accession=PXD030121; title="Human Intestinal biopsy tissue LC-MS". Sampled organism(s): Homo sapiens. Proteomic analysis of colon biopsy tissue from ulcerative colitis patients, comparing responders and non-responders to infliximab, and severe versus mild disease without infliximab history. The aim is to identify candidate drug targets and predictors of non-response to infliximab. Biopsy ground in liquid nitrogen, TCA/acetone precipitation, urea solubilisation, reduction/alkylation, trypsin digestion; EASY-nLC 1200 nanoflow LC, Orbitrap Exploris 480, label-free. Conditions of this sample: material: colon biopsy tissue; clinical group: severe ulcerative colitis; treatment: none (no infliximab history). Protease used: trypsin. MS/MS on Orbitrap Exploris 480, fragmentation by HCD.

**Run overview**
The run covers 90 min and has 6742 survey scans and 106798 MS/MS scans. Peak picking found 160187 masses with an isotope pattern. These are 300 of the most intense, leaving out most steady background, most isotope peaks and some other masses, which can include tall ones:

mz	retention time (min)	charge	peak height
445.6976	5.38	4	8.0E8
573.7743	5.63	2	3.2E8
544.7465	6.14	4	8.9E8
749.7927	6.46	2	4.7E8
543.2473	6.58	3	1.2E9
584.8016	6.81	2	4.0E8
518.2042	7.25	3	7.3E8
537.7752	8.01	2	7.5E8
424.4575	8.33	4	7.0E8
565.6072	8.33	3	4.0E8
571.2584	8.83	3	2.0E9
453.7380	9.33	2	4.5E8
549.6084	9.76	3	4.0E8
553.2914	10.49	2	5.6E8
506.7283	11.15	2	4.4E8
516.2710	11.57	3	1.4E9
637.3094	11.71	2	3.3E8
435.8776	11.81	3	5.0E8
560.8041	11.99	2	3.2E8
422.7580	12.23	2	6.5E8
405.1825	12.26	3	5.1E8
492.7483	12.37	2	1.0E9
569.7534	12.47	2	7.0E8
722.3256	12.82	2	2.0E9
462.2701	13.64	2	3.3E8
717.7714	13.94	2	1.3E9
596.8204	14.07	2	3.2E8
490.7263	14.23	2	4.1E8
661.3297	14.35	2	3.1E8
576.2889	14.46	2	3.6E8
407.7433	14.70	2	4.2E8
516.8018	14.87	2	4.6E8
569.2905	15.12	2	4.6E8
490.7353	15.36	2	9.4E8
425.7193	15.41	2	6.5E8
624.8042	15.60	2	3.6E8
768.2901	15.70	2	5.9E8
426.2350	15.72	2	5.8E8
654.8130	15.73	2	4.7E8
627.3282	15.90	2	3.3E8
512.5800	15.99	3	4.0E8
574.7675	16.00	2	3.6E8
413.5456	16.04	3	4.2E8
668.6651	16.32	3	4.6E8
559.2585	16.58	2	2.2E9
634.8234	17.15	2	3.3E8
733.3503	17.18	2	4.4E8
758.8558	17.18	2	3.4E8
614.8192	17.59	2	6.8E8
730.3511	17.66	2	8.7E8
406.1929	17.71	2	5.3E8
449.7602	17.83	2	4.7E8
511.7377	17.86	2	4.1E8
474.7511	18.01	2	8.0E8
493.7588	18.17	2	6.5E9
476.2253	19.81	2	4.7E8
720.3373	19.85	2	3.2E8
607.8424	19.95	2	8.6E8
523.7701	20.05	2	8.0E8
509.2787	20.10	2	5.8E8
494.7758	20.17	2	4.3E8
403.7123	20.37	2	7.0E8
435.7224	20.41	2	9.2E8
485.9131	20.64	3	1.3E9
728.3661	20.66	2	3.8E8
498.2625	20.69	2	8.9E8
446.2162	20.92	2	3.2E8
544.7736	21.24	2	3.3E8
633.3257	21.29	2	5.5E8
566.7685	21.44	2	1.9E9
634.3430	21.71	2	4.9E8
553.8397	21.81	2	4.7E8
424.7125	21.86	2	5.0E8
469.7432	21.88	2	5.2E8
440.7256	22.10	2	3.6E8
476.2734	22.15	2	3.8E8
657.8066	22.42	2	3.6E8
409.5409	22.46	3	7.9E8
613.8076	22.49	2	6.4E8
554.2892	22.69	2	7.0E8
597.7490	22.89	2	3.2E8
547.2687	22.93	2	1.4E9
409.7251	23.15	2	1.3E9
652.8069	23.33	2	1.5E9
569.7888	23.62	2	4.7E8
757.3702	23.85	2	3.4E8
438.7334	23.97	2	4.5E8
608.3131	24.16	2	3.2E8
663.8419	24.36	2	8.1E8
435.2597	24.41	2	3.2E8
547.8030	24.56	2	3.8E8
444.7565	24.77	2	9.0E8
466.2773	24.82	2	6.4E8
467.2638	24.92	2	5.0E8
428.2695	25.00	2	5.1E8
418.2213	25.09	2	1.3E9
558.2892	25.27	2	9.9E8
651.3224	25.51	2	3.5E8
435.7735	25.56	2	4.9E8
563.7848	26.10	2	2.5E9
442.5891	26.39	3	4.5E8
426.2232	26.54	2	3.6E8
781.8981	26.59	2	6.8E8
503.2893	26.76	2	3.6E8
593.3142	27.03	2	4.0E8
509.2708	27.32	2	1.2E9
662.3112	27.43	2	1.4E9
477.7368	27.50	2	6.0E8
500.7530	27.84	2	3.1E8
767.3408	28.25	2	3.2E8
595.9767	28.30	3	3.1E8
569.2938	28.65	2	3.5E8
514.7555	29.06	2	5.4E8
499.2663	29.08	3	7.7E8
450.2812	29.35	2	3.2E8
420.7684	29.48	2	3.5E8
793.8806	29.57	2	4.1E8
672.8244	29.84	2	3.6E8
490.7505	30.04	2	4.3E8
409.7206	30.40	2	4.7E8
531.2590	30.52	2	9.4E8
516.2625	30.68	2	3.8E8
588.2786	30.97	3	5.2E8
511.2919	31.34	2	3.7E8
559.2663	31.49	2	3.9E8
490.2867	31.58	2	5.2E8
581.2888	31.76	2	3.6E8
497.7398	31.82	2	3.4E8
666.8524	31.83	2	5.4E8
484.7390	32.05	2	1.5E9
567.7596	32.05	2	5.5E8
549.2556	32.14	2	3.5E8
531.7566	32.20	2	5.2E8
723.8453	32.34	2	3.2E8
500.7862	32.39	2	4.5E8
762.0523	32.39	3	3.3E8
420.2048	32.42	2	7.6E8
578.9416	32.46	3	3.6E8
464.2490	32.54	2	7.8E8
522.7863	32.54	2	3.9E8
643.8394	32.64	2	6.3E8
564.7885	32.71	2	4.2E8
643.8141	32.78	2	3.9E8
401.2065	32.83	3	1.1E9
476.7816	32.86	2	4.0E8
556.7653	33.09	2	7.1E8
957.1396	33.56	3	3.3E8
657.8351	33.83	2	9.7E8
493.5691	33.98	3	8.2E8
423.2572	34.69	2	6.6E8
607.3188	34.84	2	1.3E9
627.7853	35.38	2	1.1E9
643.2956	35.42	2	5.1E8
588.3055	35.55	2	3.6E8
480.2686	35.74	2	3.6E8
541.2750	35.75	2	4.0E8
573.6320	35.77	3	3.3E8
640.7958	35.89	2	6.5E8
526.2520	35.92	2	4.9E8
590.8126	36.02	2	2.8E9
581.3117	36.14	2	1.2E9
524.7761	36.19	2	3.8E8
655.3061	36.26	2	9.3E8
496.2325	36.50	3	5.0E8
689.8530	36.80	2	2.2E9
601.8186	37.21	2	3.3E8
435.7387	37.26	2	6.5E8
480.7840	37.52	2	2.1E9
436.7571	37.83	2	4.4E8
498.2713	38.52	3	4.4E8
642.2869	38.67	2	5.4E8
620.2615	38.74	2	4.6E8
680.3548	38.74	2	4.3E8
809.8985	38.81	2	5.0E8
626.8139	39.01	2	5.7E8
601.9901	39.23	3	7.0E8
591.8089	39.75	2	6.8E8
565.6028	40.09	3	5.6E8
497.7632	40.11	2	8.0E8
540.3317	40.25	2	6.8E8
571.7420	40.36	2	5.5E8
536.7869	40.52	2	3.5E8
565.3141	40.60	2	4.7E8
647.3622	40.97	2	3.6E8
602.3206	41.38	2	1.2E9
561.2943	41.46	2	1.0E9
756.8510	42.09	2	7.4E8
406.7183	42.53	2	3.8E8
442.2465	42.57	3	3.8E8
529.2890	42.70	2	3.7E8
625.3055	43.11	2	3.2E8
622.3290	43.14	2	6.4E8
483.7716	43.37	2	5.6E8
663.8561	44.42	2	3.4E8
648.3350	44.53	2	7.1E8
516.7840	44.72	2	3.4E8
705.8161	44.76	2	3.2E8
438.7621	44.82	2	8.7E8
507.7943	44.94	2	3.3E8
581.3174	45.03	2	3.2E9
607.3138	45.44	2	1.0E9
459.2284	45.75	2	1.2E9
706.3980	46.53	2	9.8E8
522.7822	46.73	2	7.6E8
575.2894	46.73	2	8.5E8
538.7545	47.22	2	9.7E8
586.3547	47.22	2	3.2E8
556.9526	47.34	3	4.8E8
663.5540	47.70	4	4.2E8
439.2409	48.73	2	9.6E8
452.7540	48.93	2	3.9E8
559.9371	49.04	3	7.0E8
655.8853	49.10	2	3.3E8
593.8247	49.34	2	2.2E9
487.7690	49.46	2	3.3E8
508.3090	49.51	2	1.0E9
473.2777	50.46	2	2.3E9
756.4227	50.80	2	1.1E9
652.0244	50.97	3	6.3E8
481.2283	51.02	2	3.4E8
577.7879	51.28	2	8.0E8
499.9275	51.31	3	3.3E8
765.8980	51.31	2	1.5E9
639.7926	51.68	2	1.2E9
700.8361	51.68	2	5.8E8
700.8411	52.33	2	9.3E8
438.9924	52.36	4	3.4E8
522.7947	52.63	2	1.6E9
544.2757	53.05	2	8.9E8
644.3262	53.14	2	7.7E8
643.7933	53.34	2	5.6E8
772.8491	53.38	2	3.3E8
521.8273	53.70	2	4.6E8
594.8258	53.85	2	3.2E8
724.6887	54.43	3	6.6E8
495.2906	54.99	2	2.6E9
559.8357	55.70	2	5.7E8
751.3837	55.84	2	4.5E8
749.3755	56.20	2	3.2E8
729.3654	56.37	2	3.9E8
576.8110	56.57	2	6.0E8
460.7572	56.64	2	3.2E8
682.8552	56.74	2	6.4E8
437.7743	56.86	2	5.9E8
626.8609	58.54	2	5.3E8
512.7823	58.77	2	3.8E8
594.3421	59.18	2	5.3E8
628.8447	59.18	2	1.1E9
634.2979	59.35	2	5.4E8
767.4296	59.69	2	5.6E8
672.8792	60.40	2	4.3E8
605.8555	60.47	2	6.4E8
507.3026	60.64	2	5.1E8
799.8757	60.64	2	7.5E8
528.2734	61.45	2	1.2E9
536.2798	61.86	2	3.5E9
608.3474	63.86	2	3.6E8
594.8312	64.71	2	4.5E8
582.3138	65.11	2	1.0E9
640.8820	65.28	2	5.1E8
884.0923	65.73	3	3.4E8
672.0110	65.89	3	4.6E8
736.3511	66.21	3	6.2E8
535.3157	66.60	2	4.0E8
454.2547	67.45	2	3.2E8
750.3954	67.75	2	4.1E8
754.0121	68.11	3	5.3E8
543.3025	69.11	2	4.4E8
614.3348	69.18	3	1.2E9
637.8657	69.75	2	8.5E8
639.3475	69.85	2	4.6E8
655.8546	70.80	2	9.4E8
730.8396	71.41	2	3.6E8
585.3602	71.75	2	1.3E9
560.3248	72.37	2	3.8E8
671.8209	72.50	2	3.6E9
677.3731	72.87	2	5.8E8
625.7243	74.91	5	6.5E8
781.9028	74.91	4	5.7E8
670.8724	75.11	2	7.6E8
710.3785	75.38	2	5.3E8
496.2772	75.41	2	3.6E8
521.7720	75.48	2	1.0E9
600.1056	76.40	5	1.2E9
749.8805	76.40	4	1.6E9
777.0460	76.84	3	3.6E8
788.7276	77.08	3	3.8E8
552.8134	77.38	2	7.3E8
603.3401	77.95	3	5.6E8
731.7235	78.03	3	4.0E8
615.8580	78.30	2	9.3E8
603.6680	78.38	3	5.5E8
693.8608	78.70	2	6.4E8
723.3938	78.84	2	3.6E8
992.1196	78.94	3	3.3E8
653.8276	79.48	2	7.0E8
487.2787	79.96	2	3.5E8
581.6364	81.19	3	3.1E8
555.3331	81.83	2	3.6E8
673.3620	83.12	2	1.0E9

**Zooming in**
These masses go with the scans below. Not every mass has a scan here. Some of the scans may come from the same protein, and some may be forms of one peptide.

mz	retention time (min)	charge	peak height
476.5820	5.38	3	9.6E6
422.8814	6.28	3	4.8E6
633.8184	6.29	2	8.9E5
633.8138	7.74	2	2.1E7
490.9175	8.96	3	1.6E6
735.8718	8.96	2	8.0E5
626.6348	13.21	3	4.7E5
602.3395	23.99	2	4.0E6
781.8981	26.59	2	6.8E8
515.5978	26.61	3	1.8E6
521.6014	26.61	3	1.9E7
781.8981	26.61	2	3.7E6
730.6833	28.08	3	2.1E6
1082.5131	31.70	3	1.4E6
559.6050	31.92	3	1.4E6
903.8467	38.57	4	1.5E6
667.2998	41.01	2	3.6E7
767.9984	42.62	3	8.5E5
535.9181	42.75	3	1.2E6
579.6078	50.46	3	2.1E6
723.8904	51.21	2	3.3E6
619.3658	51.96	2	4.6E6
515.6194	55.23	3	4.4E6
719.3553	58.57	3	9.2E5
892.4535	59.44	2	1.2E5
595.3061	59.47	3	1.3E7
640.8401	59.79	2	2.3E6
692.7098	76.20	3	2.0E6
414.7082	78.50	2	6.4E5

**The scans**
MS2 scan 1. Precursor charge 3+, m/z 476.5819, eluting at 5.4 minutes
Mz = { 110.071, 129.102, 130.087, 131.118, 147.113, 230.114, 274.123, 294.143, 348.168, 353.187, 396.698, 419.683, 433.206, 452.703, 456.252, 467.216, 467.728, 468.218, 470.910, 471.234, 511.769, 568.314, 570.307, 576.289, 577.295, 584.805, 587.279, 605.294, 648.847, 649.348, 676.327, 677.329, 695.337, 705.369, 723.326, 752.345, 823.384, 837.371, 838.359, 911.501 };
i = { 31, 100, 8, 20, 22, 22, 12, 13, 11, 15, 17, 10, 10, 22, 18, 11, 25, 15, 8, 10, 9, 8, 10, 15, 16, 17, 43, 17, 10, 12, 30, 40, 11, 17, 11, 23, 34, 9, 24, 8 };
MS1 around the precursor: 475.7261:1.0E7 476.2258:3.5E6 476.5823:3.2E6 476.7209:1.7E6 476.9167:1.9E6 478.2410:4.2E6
Top hit: MKQEPVKPEEGR (0.90)
Source protein: Transforming protein RhoA (RHOA, P61586)
Peak labels: 587.279 -> y_5; 294.143 -> y_5++; 911.501 -> y_8 +PVK; 456.252 -> y_8++; 584.805 -> y_10++ +QE; 648.847 -> y_11++ +K; 511.769 -> y_9-H2O++; 576.289 -> y_10-NH3++; 470.910 -> precursor-NH3+++; 649.348 -> y_11++ isotope

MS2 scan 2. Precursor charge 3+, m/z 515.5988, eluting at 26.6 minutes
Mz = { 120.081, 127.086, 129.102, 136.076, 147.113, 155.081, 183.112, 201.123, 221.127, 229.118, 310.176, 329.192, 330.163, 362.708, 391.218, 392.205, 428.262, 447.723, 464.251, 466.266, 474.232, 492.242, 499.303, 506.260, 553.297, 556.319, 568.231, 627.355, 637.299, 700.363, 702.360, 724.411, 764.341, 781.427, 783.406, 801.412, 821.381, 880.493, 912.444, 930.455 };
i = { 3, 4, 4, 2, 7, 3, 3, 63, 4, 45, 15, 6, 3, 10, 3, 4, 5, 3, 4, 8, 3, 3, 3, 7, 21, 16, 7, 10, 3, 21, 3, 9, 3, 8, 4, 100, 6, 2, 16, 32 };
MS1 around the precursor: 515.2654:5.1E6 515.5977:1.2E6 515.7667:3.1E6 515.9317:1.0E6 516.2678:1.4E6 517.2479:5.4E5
Top hit: GET[-18.0106]GPSGPVGPAGAVGPR (0.40); GETGPS[-18.0106]GPVGPAGAVGPR (0.25); GE[-18.0106]TGPSGPVGPAGAVGPR (0.20); none of these (0.15)
Source protein: Collagen alpha-2(I) chain (COL1A2, P08123)
Peak labels for the leading candidate: 329.192 -> y_3 +GPR; 428.262 -> y_4 +V; 499.303 -> y_5 +A; 556.319 -> y_6 +G; 627.355 -> y_7 +A; 724.411 -> y_8 +P; 362.708 -> y_8++; 781.427 -> y_9 +G; 391.218 -> y_9++; 880.493 -> y_10 +V; 568.231 -> b_7; 821.381 -> b_10 +PVG

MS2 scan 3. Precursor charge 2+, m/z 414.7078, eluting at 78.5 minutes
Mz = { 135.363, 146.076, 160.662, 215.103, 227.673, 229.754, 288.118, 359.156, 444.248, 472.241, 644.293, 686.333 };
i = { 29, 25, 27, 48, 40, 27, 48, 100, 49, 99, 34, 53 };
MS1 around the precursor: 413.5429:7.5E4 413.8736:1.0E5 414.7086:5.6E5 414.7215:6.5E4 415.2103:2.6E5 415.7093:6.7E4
Top hit: SEAAEPPK (0.60); none of these (0.40)
Source protein: N-lysine methyltransferase KMT5A (KMT5A, Q9NQR1), if the peptide is right
Peak labels: 288.118 -> b_3 +SEA; 359.156 -> b_4 +A

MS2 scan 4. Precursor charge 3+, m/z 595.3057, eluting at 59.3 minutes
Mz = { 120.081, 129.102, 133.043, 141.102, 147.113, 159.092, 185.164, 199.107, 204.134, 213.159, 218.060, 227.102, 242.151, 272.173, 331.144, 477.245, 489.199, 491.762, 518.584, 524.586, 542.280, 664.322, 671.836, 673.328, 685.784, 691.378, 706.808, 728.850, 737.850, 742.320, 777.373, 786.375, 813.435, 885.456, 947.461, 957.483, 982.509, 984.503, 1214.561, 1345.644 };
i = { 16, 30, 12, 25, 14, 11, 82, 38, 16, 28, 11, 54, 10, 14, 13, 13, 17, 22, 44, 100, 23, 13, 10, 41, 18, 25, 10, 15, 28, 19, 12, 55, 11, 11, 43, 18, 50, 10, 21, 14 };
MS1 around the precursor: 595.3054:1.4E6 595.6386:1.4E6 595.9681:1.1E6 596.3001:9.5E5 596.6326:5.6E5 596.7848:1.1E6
Top hit: VLPEFDTPGHTLSWGK (0.99)
Source protein: Beta-hexosaminidase subunit beta (HEXB, P07686)
Peak labels: 147.113 -> y_1 +K; 204.134 -> y_2 +G; 477.245 -> y_4 +SW; 691.378 -> y_6 +TL; 885.456 -> y_8 +GH; 982.509 -> y_9 +P; 491.762 -> y_9++; 542.280 -> y_10++ +T; 1345.644 -> y_12 +FD; 673.328 -> y_12++; 737.850 -> y_13++ +E; 786.375 -> y_14++ +P; 524.586 -> y_14+++; 213.159 -> b_2 +VL; 129.102 -> y_1-H2O; 664.322 -> y_12-H2O++; 728.850 -> y_13-H2O++; 777.373 -> y_14-H2O++; 185.164 -> a_2; 199.107 -> internal TP; 227.102 -> internal PE; 489.199 -> internal PEFD; 120.081 -> immonium F; 159.092 -> immonium W

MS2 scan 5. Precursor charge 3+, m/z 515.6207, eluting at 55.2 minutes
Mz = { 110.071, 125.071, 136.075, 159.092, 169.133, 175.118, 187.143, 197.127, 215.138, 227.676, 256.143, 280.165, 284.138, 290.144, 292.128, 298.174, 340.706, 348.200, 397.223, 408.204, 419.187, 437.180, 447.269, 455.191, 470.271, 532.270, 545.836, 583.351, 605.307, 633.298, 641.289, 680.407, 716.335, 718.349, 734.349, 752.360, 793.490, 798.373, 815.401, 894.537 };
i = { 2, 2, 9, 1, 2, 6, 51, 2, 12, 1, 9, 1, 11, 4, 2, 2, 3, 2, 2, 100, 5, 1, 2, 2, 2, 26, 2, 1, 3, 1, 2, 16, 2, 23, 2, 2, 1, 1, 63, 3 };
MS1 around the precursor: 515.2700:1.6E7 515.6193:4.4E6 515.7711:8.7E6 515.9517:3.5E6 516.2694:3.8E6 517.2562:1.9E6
Top hit: QYYPVTIPLHVSK (0.90)
Source protein: Raftlin (RFTN1, Q14699)
Peak labels: 470.271 -> y_4; 583.351 -> y_5 +L; 680.407 -> y_6 +P; 340.706 -> y_6++; 793.490 -> y_7 +I; 894.537 -> y_8 +T; 545.836 -> y_10++ +PV; 292.128 -> b_2 +QY; 455.191 -> b_3 +Y; 752.360 -> b_6 +PVT; 437.180 -> b_3-H2O; 633.298 -> b_5-H2O; 734.349 -> b_6-H2O; 110.071 -> immonium H; 136.075 -> immonium Y
Looks chimeric with: TIPWLEDR [z=2] - 175.118 -> y_1; 215.138 -> b_2; 290.144 -> y_2; 419.187 -> y_3; 532.270 -> y_4; 718.349 -> y_5; 815.401 -> y_6

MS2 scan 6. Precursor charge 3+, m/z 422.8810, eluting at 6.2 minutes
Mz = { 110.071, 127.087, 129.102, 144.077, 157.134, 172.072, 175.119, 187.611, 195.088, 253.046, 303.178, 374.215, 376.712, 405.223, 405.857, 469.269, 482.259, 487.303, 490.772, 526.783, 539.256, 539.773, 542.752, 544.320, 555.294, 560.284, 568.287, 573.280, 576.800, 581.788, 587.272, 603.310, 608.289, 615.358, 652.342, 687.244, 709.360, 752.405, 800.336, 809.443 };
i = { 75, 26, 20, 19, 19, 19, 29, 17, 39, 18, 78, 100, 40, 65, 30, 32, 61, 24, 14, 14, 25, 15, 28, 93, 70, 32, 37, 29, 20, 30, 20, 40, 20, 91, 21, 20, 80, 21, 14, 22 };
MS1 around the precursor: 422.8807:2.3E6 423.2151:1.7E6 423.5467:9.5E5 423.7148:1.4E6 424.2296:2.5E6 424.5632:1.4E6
Top hit: NGDK[+43.0058]GHAGLAGAR (0.75); [+43.0058]-NGDKGHAGLAGAR (0.10); none of these (0.15)
Source protein: Collagen alpha-2(I) chain (COL1A2, P08123)
Peak labels for the leading candidate: 175.119 -> y_1 +R; 303.178 -> y_3 +GA; 374.215 -> y_4 +A; 187.611 -> y_4++; 487.303 -> y_5 +L; 544.320 -> y_6 +G; 615.358 -> y_7 +A; 376.712 -> y_8++ +H; 809.443 -> y_9 +G; 405.223 -> y_9++; 490.772 -> y_10++ +K[+43.0058]; 576.800 -> y_12++ +GD; 172.072 -> b_2 +NG; 482.259 -> y_10-NH3++; 539.773 -> y_11-NH3++; 568.287 -> y_12-NH3++; 144.077 -> a_2; 195.088 -> internal GH; 110.071 -> immonium H

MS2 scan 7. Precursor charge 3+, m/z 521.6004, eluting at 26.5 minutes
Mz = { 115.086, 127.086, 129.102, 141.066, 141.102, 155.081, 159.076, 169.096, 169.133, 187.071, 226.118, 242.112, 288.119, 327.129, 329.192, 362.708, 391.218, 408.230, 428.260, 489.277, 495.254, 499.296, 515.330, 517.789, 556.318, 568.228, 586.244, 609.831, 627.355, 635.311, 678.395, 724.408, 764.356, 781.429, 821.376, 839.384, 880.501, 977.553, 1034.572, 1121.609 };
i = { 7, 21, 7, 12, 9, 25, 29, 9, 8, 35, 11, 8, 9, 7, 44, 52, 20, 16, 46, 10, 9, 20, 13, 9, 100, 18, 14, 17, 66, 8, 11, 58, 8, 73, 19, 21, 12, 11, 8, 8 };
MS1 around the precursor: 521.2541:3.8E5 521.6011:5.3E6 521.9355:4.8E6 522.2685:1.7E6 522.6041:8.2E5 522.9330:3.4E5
Top hit: GETGPSGPVGPAGAVGPR (0.99)
Source protein: Collagen alpha-2(I) chain (COL1A2, P08123)
Peak labels: 329.192 -> y_3 +GPR; 428.260 -> y_4 +V; 499.296 -> y_5 +A; 556.318 -> y_6 +G; 627.355 -> y_7 +A; 724.408 -> y_8 +P; 362.708 -> y_8++; 781.429 -> y_9 +G; 391.218 -> y_9++; 880.501 -> y_10 +V; 977.553 -> y_11 +P; 489.277 -> y_11++; 1034.572 -> y_12 +G; 517.789 -> y_12++; 1121.609 -> y_13 +S; 609.831 -> y_14++ +P; 187.071 -> b_2 +GE; 288.119 -> b_3 +T; 586.244 -> b_7; 839.384 -> b_10 +PVG; 327.129 -> b_4-H2O; 764.356 -> b_9-H2O; 821.376 -> b_10-H2O; 159.076 -> a_2; 127.086 -> internal GP-CO; 141.102 -> internal PA-CO; 155.081 -> internal GP; 169.096 -> internal PA; 226.118 -> internal GPA; 242.112 -> internal GPS; 495.254 -> internal PSGPVG

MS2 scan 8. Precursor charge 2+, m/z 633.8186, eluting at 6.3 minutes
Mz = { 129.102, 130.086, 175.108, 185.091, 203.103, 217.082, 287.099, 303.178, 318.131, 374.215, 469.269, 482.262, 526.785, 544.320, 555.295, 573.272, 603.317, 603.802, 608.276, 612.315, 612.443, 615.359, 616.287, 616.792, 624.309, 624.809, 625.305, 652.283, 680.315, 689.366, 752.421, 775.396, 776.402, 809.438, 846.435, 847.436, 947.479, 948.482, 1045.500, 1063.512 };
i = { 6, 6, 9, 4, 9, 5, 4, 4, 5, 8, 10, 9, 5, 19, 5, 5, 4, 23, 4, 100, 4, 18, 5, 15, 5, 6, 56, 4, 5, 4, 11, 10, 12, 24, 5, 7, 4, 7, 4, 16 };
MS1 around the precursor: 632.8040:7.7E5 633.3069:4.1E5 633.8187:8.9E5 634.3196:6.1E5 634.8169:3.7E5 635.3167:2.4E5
Top hit: unknown

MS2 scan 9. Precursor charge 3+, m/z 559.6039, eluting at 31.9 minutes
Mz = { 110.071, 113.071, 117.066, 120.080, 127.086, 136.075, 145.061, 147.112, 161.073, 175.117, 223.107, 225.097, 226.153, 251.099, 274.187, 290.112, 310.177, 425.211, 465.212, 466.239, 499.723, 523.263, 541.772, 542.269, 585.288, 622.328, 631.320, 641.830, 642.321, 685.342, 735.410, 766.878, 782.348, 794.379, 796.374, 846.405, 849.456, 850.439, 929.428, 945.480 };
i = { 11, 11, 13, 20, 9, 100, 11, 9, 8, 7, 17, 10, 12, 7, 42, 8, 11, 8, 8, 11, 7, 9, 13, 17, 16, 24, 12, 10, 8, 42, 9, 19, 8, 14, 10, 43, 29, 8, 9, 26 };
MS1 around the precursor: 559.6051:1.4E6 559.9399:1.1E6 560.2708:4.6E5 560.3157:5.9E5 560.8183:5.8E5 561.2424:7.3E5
Top hit: GSYSLSHVYT[-18.0106]PNDVR (0.45); GSYSLSHVYTPND[-18.0106]VR (0.40); none of these (0.15)
Source protein: Beta-hexosaminidase subunit beta (HEXB, P07686)
Peak labels for the leading candidate: 175.117 -> y_1 +R; 274.187 -> y_2 +V; 846.405 -> y_7; 945.480 -> y_8 +V; 541.772 -> y_9++ +H; 585.288 -> y_10++ +S; 641.830 -> y_11++ +L; 685.342 -> y_12++ +S; 766.878 -> y_13++ +Y; 145.061 -> b_2 +GS; 290.112 -> b_3-H2O; 117.066 -> a_2; 225.097 -> internal SH; 425.211 -> internal SLSH; 110.071 -> immonium H; 136.075 -> immonium Y; 542.269 -> y_9++ isotope

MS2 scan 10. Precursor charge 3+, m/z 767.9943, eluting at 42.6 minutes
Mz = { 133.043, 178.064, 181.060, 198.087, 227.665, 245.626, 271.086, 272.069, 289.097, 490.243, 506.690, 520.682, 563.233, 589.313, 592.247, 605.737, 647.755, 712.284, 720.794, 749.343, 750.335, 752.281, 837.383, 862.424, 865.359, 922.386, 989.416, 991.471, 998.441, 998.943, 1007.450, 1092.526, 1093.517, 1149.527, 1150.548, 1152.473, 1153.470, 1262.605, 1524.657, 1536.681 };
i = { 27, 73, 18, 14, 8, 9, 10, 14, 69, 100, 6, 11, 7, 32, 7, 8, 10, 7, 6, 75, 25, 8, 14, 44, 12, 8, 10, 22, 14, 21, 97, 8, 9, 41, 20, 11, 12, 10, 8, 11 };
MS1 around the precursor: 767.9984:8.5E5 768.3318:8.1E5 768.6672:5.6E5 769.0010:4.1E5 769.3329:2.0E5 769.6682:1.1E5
Top hit: C[+57.0215]QPNEHNC[+57.0215]LGTELC[+57.0215]VPMSR (0.99)
Source protein: Prolow-density lipoprotein receptor-related protein 1 (LRP1, Q07954)
Peak labels: 490.243 -> y_4; 245.626 -> y_4++; 589.313 -> y_5 +V; 749.343 -> y_6 +C[+57.0215]; 862.424 -> y_7 +L; 991.471 -> y_8 +E; 1092.526 -> y_9 +T; 1149.527 -> y_10 +G; 1262.605 -> y_11 +L; 1536.681 -> y_13 +NC[+57.0215]; 837.383 -> y_14++ +H; 1007.450 -> y_17++ +PNE; 289.097 -> b_2 +C[+57.0215]Q; 520.682 -> b_8++; 1153.470 -> b_9 +L; 605.737 -> b_10++ +G; 720.794 -> b_12++ +TE; 998.441 -> y_17-H2O++; 998.943 -> y_17-NH3++; 271.086 -> b_2-H2O; 272.069 -> b_2-NH3; 647.755 -> b_11-NH3++; 712.284 -> b_12-NH3++; 133.043 -> a_1; 592.247 -> internal PNEHN; 752.281 -> internal PNEHNC[+57.0215]

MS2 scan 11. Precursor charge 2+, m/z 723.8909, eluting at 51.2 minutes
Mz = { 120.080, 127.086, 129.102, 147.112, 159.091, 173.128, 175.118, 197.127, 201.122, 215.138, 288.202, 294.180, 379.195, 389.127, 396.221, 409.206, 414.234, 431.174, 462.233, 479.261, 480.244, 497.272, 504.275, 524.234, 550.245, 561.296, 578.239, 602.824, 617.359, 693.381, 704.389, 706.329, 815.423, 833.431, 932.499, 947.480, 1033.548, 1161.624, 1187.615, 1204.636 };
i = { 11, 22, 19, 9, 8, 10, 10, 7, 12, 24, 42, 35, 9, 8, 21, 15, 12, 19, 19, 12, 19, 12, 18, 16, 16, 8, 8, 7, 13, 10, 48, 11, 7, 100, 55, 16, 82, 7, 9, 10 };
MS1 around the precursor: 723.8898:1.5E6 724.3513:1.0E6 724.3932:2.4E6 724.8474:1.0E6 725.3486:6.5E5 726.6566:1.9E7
Top hit: EIK[+43.0058]TVESITDIR (0.90)
Source protein: Lysosome-associated membrane glycoprotein 1 (LAMP1, P11279)
Peak labels: 175.118 -> y_1 +R; 288.202 -> y_2 +I; 504.275 -> y_4 +TD; 617.359 -> y_5 +I; 704.389 -> y_6 +S; 833.431 -> y_7 +E; 932.499 -> y_8 +V; 1033.548 -> y_9 +T; 1204.636 -> y_10 +K[+43.0058]; 602.824 -> y_10++; 414.234 -> b_3 +EIK[+43.0058]; 815.423 -> y_7-H2O; 1187.615 -> y_10-NH3; 396.221 -> b_3-H2O; 497.272 -> b_4-H2O; 215.138 -> a_2; 173.128 -> internal TV-CO; 201.122 -> internal TV

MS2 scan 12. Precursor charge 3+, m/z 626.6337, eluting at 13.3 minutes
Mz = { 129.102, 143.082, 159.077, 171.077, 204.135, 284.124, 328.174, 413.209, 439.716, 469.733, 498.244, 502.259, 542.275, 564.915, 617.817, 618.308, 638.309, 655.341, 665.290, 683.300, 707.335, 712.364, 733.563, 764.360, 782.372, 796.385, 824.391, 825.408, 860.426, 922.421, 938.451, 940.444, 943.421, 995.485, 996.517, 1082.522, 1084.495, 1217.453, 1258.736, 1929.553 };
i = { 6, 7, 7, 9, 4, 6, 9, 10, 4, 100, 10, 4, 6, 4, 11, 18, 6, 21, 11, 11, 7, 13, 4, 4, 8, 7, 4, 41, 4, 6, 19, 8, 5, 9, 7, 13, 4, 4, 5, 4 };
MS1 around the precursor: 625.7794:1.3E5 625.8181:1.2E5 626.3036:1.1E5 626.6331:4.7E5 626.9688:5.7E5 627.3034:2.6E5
Top hit: TGP[+15.9949]P[+15.9949]GPSGISGP[+15.9949]P[+15.9949]GPP[+15.9949]GP[+15.9949]AGK (0.10); TGPP[+15.9949]GP[+15.9949]SGISGP[+15.9949]P[+15.9949]GPP[+15.9949]GP[+15.9949]AGK (0.10); TGP[+15.9949]P[+15.9949]GPSGISGP[+15.9949]P[+15.9949]GP[+15.9949]P[+15.9949]GPAGK (0.10); TGPP[+15.9949]GP[+15.9949]SGISGP[+15.9949]P[+15.9949]GP[+15.9949]P[+15.9949]GPAGK (0.10); none of these (0.60)
Source protein: Collagen alpha-2(I) chain (COL1A2, P08123), if the peptide is right
Peak labels for the leading candidate: 204.135 -> y_2 +GK; 655.341 -> y_7; 328.174 -> y_7++; 712.364 -> y_8 +G; 825.408 -> y_9 +P[+15.9949]; 413.209 -> y_9++; 938.451 -> y_10 +P[+15.9949]; 469.733 -> y_10++; 995.485 -> y_11 +G; 498.244 -> y_11++; 1082.522 -> y_12 +S; 159.077 -> b_2 +TG; 683.300 -> b_8; 796.385 -> b_9 +I; 940.444 -> b_11 +SG; 129.102 -> y_1-H2O; 638.309 -> y_7-NH3; 665.290 -> b_8-H2O; 922.421 -> b_11-H2O; 143.082 -> internal GP[+15.9949]-CO; 171.077 -> internal GP[+15.9949]; 284.124 -> internal GP[+15.9949]P[+15.9949]

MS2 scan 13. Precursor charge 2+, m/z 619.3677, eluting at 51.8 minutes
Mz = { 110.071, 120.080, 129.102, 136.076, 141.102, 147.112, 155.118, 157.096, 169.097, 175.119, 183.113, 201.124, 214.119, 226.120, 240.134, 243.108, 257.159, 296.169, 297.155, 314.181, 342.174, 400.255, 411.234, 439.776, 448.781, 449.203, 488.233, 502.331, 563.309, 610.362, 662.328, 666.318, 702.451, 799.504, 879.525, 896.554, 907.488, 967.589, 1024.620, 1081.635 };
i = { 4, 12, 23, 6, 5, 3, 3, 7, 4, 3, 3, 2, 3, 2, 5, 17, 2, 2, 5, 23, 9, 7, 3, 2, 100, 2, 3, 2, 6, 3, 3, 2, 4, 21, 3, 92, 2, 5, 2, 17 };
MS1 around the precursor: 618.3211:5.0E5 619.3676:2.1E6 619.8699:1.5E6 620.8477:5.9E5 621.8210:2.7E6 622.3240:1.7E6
Top hit: GVGGAPPTVTLLR (0.99)
Source protein: Prolow-density lipoprotein receptor-related protein 1 (LRP1, Q07954)
Peak labels: 175.119 -> y_1 +R; 502.331 -> y_4 +TLL; 702.451 -> y_6 +TV; 799.504 -> y_7 +P; 400.255 -> y_7++; 896.554 -> y_8 +P; 448.781 -> y_8++; 967.589 -> y_9 +A; 1024.620 -> y_10 +G; 1081.635 -> y_11 +G; 157.096 -> b_2 +GV; 214.119 -> b_3 +G; 342.174 -> b_5 +GA; 879.525 -> y_8-NH3; 439.776 -> y_8-H2O++; 129.102 -> a_2; 314.181 -> a_5; 610.362 -> precursor-H2O++; 141.102 -> internal AP-CO; 169.097 -> internal AP; 183.113 -> internal TV-H2O; 201.124 -> internal TV; 226.120 -> internal GAP

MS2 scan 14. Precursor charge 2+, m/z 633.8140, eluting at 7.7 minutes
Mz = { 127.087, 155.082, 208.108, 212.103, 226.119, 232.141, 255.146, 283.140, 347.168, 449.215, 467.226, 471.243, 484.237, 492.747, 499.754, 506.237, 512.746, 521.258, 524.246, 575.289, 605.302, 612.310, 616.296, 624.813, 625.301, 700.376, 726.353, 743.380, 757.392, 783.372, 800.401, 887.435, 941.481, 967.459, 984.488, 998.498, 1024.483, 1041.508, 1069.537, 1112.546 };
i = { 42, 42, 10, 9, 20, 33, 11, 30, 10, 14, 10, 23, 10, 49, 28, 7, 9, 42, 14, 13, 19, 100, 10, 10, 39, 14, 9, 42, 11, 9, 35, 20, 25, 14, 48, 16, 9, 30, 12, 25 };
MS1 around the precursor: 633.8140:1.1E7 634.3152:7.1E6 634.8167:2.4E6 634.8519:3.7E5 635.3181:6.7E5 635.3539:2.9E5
Top hit: GPAGPSGPAGK[+43.0058]DGR (0.85); none of these (0.15)
Source protein: Collagen alpha-2(I) chain (COL1A2, P08123)
Peak labels: 232.141 -> y_2 +GR; 347.168 -> y_3 +D; 575.289 -> y_5 +GK[+43.0058]; 743.380 -> y_7 +PA; 800.401 -> y_8 +G; 887.435 -> y_9 +S; 984.488 -> y_10 +P; 492.747 -> y_10++; 1041.508 -> y_11 +G; 521.258 -> y_11++; 1112.546 -> y_12 +A; 605.302 -> y_13++ +P; 155.082 -> b_2 +GP; 226.119 -> b_3 +A; 283.140 -> b_4 +G; 467.226 -> b_6 +PS; 524.246 -> b_7 +G; 726.353 -> y_7-NH3; 783.372 -> y_8-NH3; 967.459 -> y_10-NH3; 484.237 -> y_10-NH3++; 1024.483 -> y_11-NH3; 512.746 -> y_11-NH3++; 208.108 -> b_3-H2O; 449.215 -> b_6-H2O; 506.237 -> b_7-H2O; 127.087 -> a_2; 255.146 -> a_4; 624.813 -> precursor-H2O++; 625.301 -> precursor-NH3++

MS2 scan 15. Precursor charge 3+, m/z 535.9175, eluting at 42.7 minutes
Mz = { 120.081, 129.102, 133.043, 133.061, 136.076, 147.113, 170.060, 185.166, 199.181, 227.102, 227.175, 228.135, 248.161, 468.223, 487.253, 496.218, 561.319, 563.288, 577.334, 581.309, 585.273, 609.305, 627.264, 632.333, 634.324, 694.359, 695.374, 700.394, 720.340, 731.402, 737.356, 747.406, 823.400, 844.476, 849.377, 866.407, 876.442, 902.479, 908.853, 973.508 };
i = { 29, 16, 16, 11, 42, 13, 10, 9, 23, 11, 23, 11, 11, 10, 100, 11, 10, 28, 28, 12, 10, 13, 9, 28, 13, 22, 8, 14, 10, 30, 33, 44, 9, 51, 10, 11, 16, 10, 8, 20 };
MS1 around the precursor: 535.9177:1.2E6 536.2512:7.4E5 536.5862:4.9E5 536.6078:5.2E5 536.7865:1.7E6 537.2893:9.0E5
Top hit: IGAFGYMEC[+57.0215]SAK[+43.0058]TK (0.40); none of these (0.60)
Source protein: Transforming protein RhoA (RHOA, P61586), if the peptide is right
Peak labels: 147.113 -> y_1 +K; 248.161 -> y_2 +T; 577.334 -> y_5 +SAK[+43.0058]; 737.356 -> y_6 +C[+57.0215]; 866.407 -> y_7 +E; 609.305 -> b_6; 129.102 -> y_1-H2O; 720.340 -> y_6-NH3; 849.377 -> y_7-NH3; 581.309 -> a_6; 120.081 -> immonium F; 133.043 -> immonium C(cam); 136.076 -> immonium Y

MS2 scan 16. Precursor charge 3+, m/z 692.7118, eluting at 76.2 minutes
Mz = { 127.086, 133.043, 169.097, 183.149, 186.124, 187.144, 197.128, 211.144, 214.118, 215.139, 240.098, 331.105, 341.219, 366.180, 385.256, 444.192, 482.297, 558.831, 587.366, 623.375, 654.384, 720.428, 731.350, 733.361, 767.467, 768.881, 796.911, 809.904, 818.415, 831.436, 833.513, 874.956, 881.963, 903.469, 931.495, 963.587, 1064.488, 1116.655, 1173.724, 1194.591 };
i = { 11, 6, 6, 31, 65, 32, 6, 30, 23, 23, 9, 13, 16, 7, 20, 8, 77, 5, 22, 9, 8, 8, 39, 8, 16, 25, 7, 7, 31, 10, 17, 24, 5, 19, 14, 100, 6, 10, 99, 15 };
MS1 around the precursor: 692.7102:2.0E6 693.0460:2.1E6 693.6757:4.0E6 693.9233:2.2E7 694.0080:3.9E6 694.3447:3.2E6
Top hit: TLISGMIDEPHAIVVDPLR (0.90)
Source protein: Prolow-density lipoprotein receptor-related protein 1 (LRP1, Q07954)
Peak labels: 385.256 -> y_3 +PLR; 1116.655 -> y_10; 558.831 -> y_10++; 874.956 -> y_16++; 931.495 -> y_17++ +I; 215.139 -> b_2 +TL; 831.436 -> b_8; 1194.591 -> b_11 +EPH; 197.128 -> b_2-H2O; 187.144 -> a_2

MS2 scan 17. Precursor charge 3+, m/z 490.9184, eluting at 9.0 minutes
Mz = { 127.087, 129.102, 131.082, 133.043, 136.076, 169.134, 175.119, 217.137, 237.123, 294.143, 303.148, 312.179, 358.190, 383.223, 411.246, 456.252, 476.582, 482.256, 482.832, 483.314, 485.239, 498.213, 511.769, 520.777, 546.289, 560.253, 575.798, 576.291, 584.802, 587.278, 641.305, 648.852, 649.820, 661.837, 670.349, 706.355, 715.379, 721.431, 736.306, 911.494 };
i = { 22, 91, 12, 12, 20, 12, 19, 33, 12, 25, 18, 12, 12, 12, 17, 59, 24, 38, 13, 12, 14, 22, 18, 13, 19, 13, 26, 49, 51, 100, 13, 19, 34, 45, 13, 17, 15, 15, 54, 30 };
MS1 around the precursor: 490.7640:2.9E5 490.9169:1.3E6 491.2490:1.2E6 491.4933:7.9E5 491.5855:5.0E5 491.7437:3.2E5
Against scan 1, the neutral mass is about 43.01 Da heavier. The peaks in common include that scan's y_5, y_5++, y_8, y_8++ and y_10++. Moved by the same mass, divided by the ion's charge: that scan's y_11++ to 670.349.
Top hit: MK[+43.0058]QEPVKPEEGR (0.85); [+43.0058]-MKQEPVKPEEGR (0.05)
Source protein: Transforming protein RhoA (RHOA, P61586)
Peak labels for the leading candidate: 175.119 -> y_1 +R; 587.278 -> y_5; 294.143 -> y_5++; 715.379 -> y_6 +K; 358.190 -> y_6++; 911.494 -> y_8 +PV; 456.252 -> y_8++; 520.777 -> y_9++ +E; 584.802 -> y_10++ +Q; 670.349 -> y_11++ +K[+43.0058]; 303.148 -> b_2 +MK[+43.0058]; 560.253 -> b_4 +QE; 511.769 -> y_9-H2O++; 575.798 -> y_10-H2O++; 576.291 -> y_10-NH3++; 661.837 -> y_11-NH3++; 482.256 -> b_8-H2O++; 485.239 -> precursor-NH3+++

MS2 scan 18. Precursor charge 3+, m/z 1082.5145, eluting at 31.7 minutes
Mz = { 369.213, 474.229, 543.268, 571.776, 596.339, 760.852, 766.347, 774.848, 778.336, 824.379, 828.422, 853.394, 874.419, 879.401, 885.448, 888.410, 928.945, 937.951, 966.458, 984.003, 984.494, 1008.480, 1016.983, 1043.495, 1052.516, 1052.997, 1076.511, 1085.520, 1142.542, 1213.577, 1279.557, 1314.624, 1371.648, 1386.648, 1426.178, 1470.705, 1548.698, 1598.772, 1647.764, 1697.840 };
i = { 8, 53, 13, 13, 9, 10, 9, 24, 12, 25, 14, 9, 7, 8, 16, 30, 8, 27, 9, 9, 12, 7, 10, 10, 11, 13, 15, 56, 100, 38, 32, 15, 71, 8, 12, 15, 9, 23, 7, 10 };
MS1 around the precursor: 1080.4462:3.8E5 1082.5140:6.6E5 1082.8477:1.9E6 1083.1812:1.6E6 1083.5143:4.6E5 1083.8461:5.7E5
Top hit: GPSGPP[+15.9949]GP[+15.9949]DGNKGEP[+15.9949]GVVGAVGTAGP[+15.9949]SGPSGLP[+15.9949]GER (0.10); GPSGP[+15.9949]P[+15.9949]GPDGNKGEP[+15.9949]GVVGAVGTAGP[+15.9949]SGPSGLP[+15.9949]GER (0.10); GP[+15.9949]SGPP[+15.9949]GPDGNKGEP[+15.9949]GVVGAVGTAGP[+15.9949]SGPSGLP[+15.9949]GER (0.10); none of these (0.70)
Source protein: Collagen alpha-2(I) chain (COL1A2, P08123), if the peptide is right
Peak labels for the leading candidate: 474.229 -> y_4; 828.422 -> y_8; 885.448 -> y_9 +G; 1085.520 -> y_11 +P[+15.9949]S; 543.268 -> y_11++; 1142.542 -> y_12 +G; 571.776 -> y_12++; 1213.577 -> y_13 +A; 1314.624 -> y_14 +T; 1371.648 -> y_15 +G; 1470.705 -> y_16 +V; 1598.772 -> y_18 +GA; 1697.840 -> y_19 +V; 984.003 -> y_22++ +P[+15.9949]GV; 1279.557 -> b_14; 1548.698 -> b_17 +P[+15.9949]GV; 774.848 -> b_17++; 1647.764 -> b_18 +V; 824.379 -> b_18++; 888.410 -> b_20++ +GA; 937.951 -> b_21++ +V; 966.458 -> b_22++ +G; 1016.983 -> b_23++ +T; 1052.516 -> b_24++ +A; 1386.648 -> b_32++; 766.347 -> b_17-NH3++; 879.401 -> b_20-H2O++; 928.945 -> b_21-H2O++; 1008.480 -> b_23-NH3++; 1043.495 -> b_24-H2O++; 1076.511 -> precursor-H2O+++; 369.213 -> internal P[+15.9949]GVV

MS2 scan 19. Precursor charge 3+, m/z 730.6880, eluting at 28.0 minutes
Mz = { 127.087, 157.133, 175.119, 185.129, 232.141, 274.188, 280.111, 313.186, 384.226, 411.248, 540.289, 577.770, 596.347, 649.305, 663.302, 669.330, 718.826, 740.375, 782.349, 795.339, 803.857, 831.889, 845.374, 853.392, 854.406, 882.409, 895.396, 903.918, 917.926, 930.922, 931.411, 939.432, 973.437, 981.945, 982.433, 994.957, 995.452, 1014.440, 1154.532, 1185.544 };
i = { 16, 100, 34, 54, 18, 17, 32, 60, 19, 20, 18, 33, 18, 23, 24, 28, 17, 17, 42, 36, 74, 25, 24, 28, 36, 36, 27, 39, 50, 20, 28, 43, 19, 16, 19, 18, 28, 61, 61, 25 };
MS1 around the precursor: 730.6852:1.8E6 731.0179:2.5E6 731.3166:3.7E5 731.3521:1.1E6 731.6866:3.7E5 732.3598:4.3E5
Top hit: ALQATVGNSYK[+43.0058]C[+57.0215]NAEEHVR (0.90)
Source protein: Lysosome-associated membrane glycoprotein 1 (LAMP1, P11279)
Peak labels: 175.119 -> y_1 +R; 274.188 -> y_2 +V; 411.248 -> y_3 +H; 540.289 -> y_4 +E; 669.330 -> y_5 +E; 740.375 -> y_6 +A; 854.406 -> y_7 +N; 1014.440 -> y_8 +C[+57.0215]; 1185.544 -> y_9 +K[+43.0058]; 803.857 -> y_13++; 853.392 -> y_14++ +V; 903.918 -> y_15++ +T; 939.432 -> y_16++ +A; 185.129 -> b_2 +AL; 313.186 -> b_3 +Q; 384.226 -> b_4 +A; 795.339 -> y_13-NH3++; 895.396 -> y_15-NH3++; 930.922 -> y_16-NH3++; 994.957 -> y_17-NH3++; 157.133 -> a_2; 995.452 -> y_17-NH3++ isotope

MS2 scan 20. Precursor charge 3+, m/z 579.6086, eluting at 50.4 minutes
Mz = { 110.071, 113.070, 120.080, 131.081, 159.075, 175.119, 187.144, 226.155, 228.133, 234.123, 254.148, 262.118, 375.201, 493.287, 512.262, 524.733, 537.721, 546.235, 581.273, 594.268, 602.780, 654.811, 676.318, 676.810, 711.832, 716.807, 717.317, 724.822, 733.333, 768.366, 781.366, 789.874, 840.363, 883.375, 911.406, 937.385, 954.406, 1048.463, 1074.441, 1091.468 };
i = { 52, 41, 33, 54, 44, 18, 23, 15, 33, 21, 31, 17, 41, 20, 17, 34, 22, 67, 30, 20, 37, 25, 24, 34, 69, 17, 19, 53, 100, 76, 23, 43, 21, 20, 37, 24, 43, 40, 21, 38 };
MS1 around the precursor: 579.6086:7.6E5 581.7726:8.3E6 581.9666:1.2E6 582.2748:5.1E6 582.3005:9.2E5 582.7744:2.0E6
Top hit: no confident match

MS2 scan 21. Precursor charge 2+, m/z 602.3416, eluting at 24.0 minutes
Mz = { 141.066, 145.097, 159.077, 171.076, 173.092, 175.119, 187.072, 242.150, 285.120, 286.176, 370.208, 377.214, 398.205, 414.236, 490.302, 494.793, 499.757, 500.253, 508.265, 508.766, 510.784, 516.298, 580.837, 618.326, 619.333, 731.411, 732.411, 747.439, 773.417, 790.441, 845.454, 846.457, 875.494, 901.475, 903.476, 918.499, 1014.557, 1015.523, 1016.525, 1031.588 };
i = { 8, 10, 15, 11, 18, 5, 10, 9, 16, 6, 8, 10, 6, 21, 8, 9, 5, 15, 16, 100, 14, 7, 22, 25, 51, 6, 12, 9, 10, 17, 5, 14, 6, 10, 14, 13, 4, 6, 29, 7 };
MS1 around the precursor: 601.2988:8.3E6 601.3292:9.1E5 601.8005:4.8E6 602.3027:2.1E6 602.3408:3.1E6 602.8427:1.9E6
Top hit: TALQK[+43.0058]EITTR (0.90)
Source protein: Epithelial cell adhesion molecule (EPCAM, P16422)
Peak labels: 175.119 -> y_1 +R; 377.214 -> y_3 +TT; 490.302 -> y_4 +I; 619.333 -> y_5 +E; 790.441 -> y_6 +K[+43.0058]; 918.499 -> y_7 +Q; 1031.588 -> y_8 +L; 516.298 -> y_8++; 173.092 -> b_2 +TA; 286.176 -> b_3 +L; 414.236 -> b_4 +Q; 773.417 -> y_6-NH3; 901.475 -> y_7-NH3; 1014.557 -> y_8-NH3; 145.097 -> a_2

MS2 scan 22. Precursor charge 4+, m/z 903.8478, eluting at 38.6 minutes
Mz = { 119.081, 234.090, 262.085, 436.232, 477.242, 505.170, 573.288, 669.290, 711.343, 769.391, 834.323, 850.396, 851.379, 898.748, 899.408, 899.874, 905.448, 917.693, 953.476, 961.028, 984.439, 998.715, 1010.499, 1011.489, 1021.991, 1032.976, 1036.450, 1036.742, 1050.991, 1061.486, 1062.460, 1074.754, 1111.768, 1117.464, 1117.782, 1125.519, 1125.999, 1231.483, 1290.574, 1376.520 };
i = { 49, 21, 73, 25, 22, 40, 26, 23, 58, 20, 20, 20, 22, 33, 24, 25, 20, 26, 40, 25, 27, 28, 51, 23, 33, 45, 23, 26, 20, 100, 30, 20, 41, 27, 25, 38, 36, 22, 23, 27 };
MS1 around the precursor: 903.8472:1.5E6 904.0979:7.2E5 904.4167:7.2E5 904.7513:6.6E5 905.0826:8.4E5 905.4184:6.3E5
Top hit: TC[+57.0215]QDINEC[+57.0215]ETTNEC[+57.0215]REDEMC[+57.0215]WNYHGGFR picked at isotope +1 (0.30); TC[+57.0215]QDINEC[+57.0215]ETTN[+0.9840]EC[+57.0215]REDEMC[+57.0215]WNYHGGFR (0.25); TC[+57.0215]QDINEC[+57.0215]ETTNEC[+57.0215]REDEMC[+57.0215]WN[+0.9840]YHGGFR (0.15); TC[+57.0215]QDIN[+0.9840]EC[+57.0215]ETTNEC[+57.0215]REDEMC[+57.0215]WNYHGGFR (0.15); none of these (0.15)
Source protein: EGF-containing fibulin-like extracellular matrix protein 1 (EFEMP1, Q12805), if the peptide is right
Peak labels for the leading candidate: 436.232 -> y_4; 573.288 -> y_5 +H; 850.396 -> y_7 +NY; 1231.483 -> y_19++; 917.693 -> y_21+++ +C[+57.0215]E; 998.715 -> y_23+++ +NE; 1074.754 -> y_25+++ +DI; 262.085 -> b_2 +TC[+57.0215]; 505.170 -> b_4 +QD; 234.090 -> a_2

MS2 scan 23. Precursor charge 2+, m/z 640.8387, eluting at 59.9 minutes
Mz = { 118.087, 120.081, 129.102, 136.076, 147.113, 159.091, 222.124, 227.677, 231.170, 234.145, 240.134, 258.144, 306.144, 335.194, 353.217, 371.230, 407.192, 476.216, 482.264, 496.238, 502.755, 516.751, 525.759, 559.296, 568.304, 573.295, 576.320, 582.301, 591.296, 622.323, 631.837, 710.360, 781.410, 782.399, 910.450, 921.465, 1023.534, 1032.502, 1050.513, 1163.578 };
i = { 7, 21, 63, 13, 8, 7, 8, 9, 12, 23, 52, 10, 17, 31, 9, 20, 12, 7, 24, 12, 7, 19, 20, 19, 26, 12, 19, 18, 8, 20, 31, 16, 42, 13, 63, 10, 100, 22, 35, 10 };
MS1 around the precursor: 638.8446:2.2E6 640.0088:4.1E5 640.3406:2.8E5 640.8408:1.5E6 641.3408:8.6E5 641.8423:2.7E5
Top hit: EKLEATINELV and a sodium ion in place of a proton (+21.982 Da), position not fixed by the fragments (0.90)
Source protein: Thioredoxin (TXN, P10599)
Peak labels: 118.087 -> y_1 +V; 231.170 -> y_2 +L; 496.238 -> y_4 +NE[+21.9819]; 781.410 -> y_7 +ATI; 910.450 -> y_8 +E; 1023.534 -> y_9 +L; 576.320 -> y_10++ +K; 258.144 -> b_2 +EK; 371.230 -> b_3 +L; 1050.513 -> b_9; 525.759 -> b_9++; 582.301 -> b_10++ +L; 240.134 -> b_2-H2O; 353.217 -> b_3-H2O; 482.264 -> b_4-H2O; 1032.502 -> b_9-H2O; 516.751 -> b_9-H2O++; 573.295 -> b_10-H2O++; 631.837 -> precursor-H2O++

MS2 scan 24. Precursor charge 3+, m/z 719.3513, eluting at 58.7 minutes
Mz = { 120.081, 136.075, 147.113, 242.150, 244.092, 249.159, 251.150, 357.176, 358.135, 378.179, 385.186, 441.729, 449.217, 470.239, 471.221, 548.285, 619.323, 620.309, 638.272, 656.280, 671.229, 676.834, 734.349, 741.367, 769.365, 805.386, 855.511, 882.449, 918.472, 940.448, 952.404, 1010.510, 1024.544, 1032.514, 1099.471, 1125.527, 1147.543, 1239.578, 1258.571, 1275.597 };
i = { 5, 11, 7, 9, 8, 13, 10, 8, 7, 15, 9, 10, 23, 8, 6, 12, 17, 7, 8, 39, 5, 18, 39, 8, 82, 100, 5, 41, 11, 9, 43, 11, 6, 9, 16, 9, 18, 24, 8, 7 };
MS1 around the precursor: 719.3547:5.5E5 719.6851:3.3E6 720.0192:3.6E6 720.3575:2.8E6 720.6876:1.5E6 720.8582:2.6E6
Top hit: unassigned

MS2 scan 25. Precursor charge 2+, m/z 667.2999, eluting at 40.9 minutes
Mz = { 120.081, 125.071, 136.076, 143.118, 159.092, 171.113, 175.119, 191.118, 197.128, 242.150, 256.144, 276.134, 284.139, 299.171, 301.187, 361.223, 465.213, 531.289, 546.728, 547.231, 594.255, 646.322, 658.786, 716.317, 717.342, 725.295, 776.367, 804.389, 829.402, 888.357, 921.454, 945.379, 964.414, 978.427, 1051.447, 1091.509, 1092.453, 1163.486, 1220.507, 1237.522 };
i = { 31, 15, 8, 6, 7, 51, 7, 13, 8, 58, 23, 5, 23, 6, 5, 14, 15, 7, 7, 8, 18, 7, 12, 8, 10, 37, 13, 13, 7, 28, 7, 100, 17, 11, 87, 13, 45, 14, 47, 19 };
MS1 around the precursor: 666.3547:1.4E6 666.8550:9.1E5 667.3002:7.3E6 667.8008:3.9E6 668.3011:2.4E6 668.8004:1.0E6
Top hit: IGAFGYMEC[+57.0215]SAK (0.99)
Source protein: Transforming protein RhoA (RHOA, P61586)
Peak labels: 465.213 -> y_4; 594.255 -> y_5 +E; 725.295 -> y_6 +M; 888.357 -> y_7 +Y; 945.379 -> y_8 +G; 1092.453 -> y_9 +F; 546.728 -> y_9++; 1163.486 -> y_10 +A; 1220.507 -> y_11 +G; 171.113 -> b_2 +IG; 242.150 -> b_3 +A; 143.118 -> a_2; 658.786 -> precursor-NH3++; 276.134 -> internal GAF; 120.081 -> immonium F; 136.076 -> immonium Y; 547.231 -> y_9++ isotope

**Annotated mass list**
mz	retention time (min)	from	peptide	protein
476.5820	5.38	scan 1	MKQEPVKPEEGR	RHOA
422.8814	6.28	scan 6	NGDK[+43.0058]GHAGLAGAR (site uncertain)	COL1A2
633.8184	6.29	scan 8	not assigned	-
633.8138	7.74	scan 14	GPAGPSGPAGK[+43.0058]DGR	COL1A2
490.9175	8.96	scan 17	MK[+43.0058]QEPVKPEEGR (site uncertain)	RHOA
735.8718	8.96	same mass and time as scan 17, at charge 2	MK[+43.0058]QEPVKPEEGR (site uncertain)	RHOA
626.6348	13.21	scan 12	TGP[+15.9949]P[+15.9949]GPSGISGP[+15.9949]P[+15.9949]GPP[+15.9949]GP[+15.9949]AGK (only a guess)	COL1A2, if the peptide is right
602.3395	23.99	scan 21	TALQK[+43.0058]EITTR	EPCAM
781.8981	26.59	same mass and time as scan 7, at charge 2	GETGPSGPVGPAGAVGPR	COL1A2
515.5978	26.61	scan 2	GET[-18.0106]GPSGPVGPAGAVGPR (site uncertain)	COL1A2
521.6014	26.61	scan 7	GETGPSGPVGPAGAVGPR	COL1A2
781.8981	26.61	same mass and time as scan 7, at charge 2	GETGPSGPVGPAGAVGPR	COL1A2
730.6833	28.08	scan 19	ALQATVGNSYK[+43.0058]C[+57.0215]NAEEHVR	LAMP1
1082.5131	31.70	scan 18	GPSGPP[+15.9949]GP[+15.9949]DGNKGEP[+15.9949]GVVGAVGTAGP[+15.9949]SGPSGLP[+15.9949]GER (only a guess)	COL1A2, if the peptide is right
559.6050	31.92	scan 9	GSYSLSHVYT[-18.0106]PNDVR (site uncertain)	HEXB
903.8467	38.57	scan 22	TC[+57.0215]QDINEC[+57.0215]ETTNEC[+57.0215]REDEMC[+57.0215]WNYHGGFR picked at isotope +1 (only a guess)	EFEMP1, if the peptide is right
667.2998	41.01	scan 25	IGAFGYMEC[+57.0215]SAK	RHOA
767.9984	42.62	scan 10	C[+57.0215]QPNEHNC[+57.0215]LGTELC[+57.0215]VPMSR	LRP1
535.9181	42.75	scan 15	IGAFGYMEC[+57.0215]SAK[+43.0058]TK (only a guess)	RHOA, if the peptide is right
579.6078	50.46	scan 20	not assigned	-
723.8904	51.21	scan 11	EIK[+43.0058]TVESITDIR	LAMP1
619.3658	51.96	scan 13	GVGGAPPTVTLLR	LRP1
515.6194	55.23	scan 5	QYYPVTIPLHVSK	RFTN1
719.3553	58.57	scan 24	not assigned	-
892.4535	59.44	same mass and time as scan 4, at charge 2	VLPEFDTPGHTLSWGK	HEXB
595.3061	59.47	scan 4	VLPEFDTPGHTLSWGK	HEXB
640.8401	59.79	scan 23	EKLEATINELV with a sodium ion in place of a proton (+21.982 Da); the site is not settled	TXN
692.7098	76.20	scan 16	TLISGMIDEPHAIVVDPLR	LRP1
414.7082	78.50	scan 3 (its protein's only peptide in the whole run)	SEAAEPPK (uncertain)	KMT5A, if the peptide is right (rests on one peptide)

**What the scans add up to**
- Scans 1, 17 and 25: 2 peptides of Transforming protein RhoA (RHOA, P61586). These scans cover residues 134-145 and 151-162 of its 193 residues. Scan 15 may belong here too.
- Scans 2, 6, 7 and 14: 3 peptides of Collagen alpha-2(I) chain (COL1A2, P08123). These scans cover residues 507-519, 979-996 and 1054-1067 of its 1366 residues. Scans 12 and 18 may belong here too.
- Scans 4 and 9: 2 peptides of Beta-hexosaminidase subunit beta (HEXB, P07686). These scans cover residues 258-272 and 285-300 of its 556 residues.
- Scans 10, 13 and 16: 3 peptides of Prolow-density lipoprotein receptor-related protein 1 (LRP1, Q07954). These scans cover residues 72-90, 771-783 and 3994-4012 of its 4544 residues.
- Scans 11 and 19: 2 peptides of Lysosome-associated membrane glycoprotein 1 (LAMP1, P11279). These scans cover residues 135-146 and 327-345 of its 417 residues.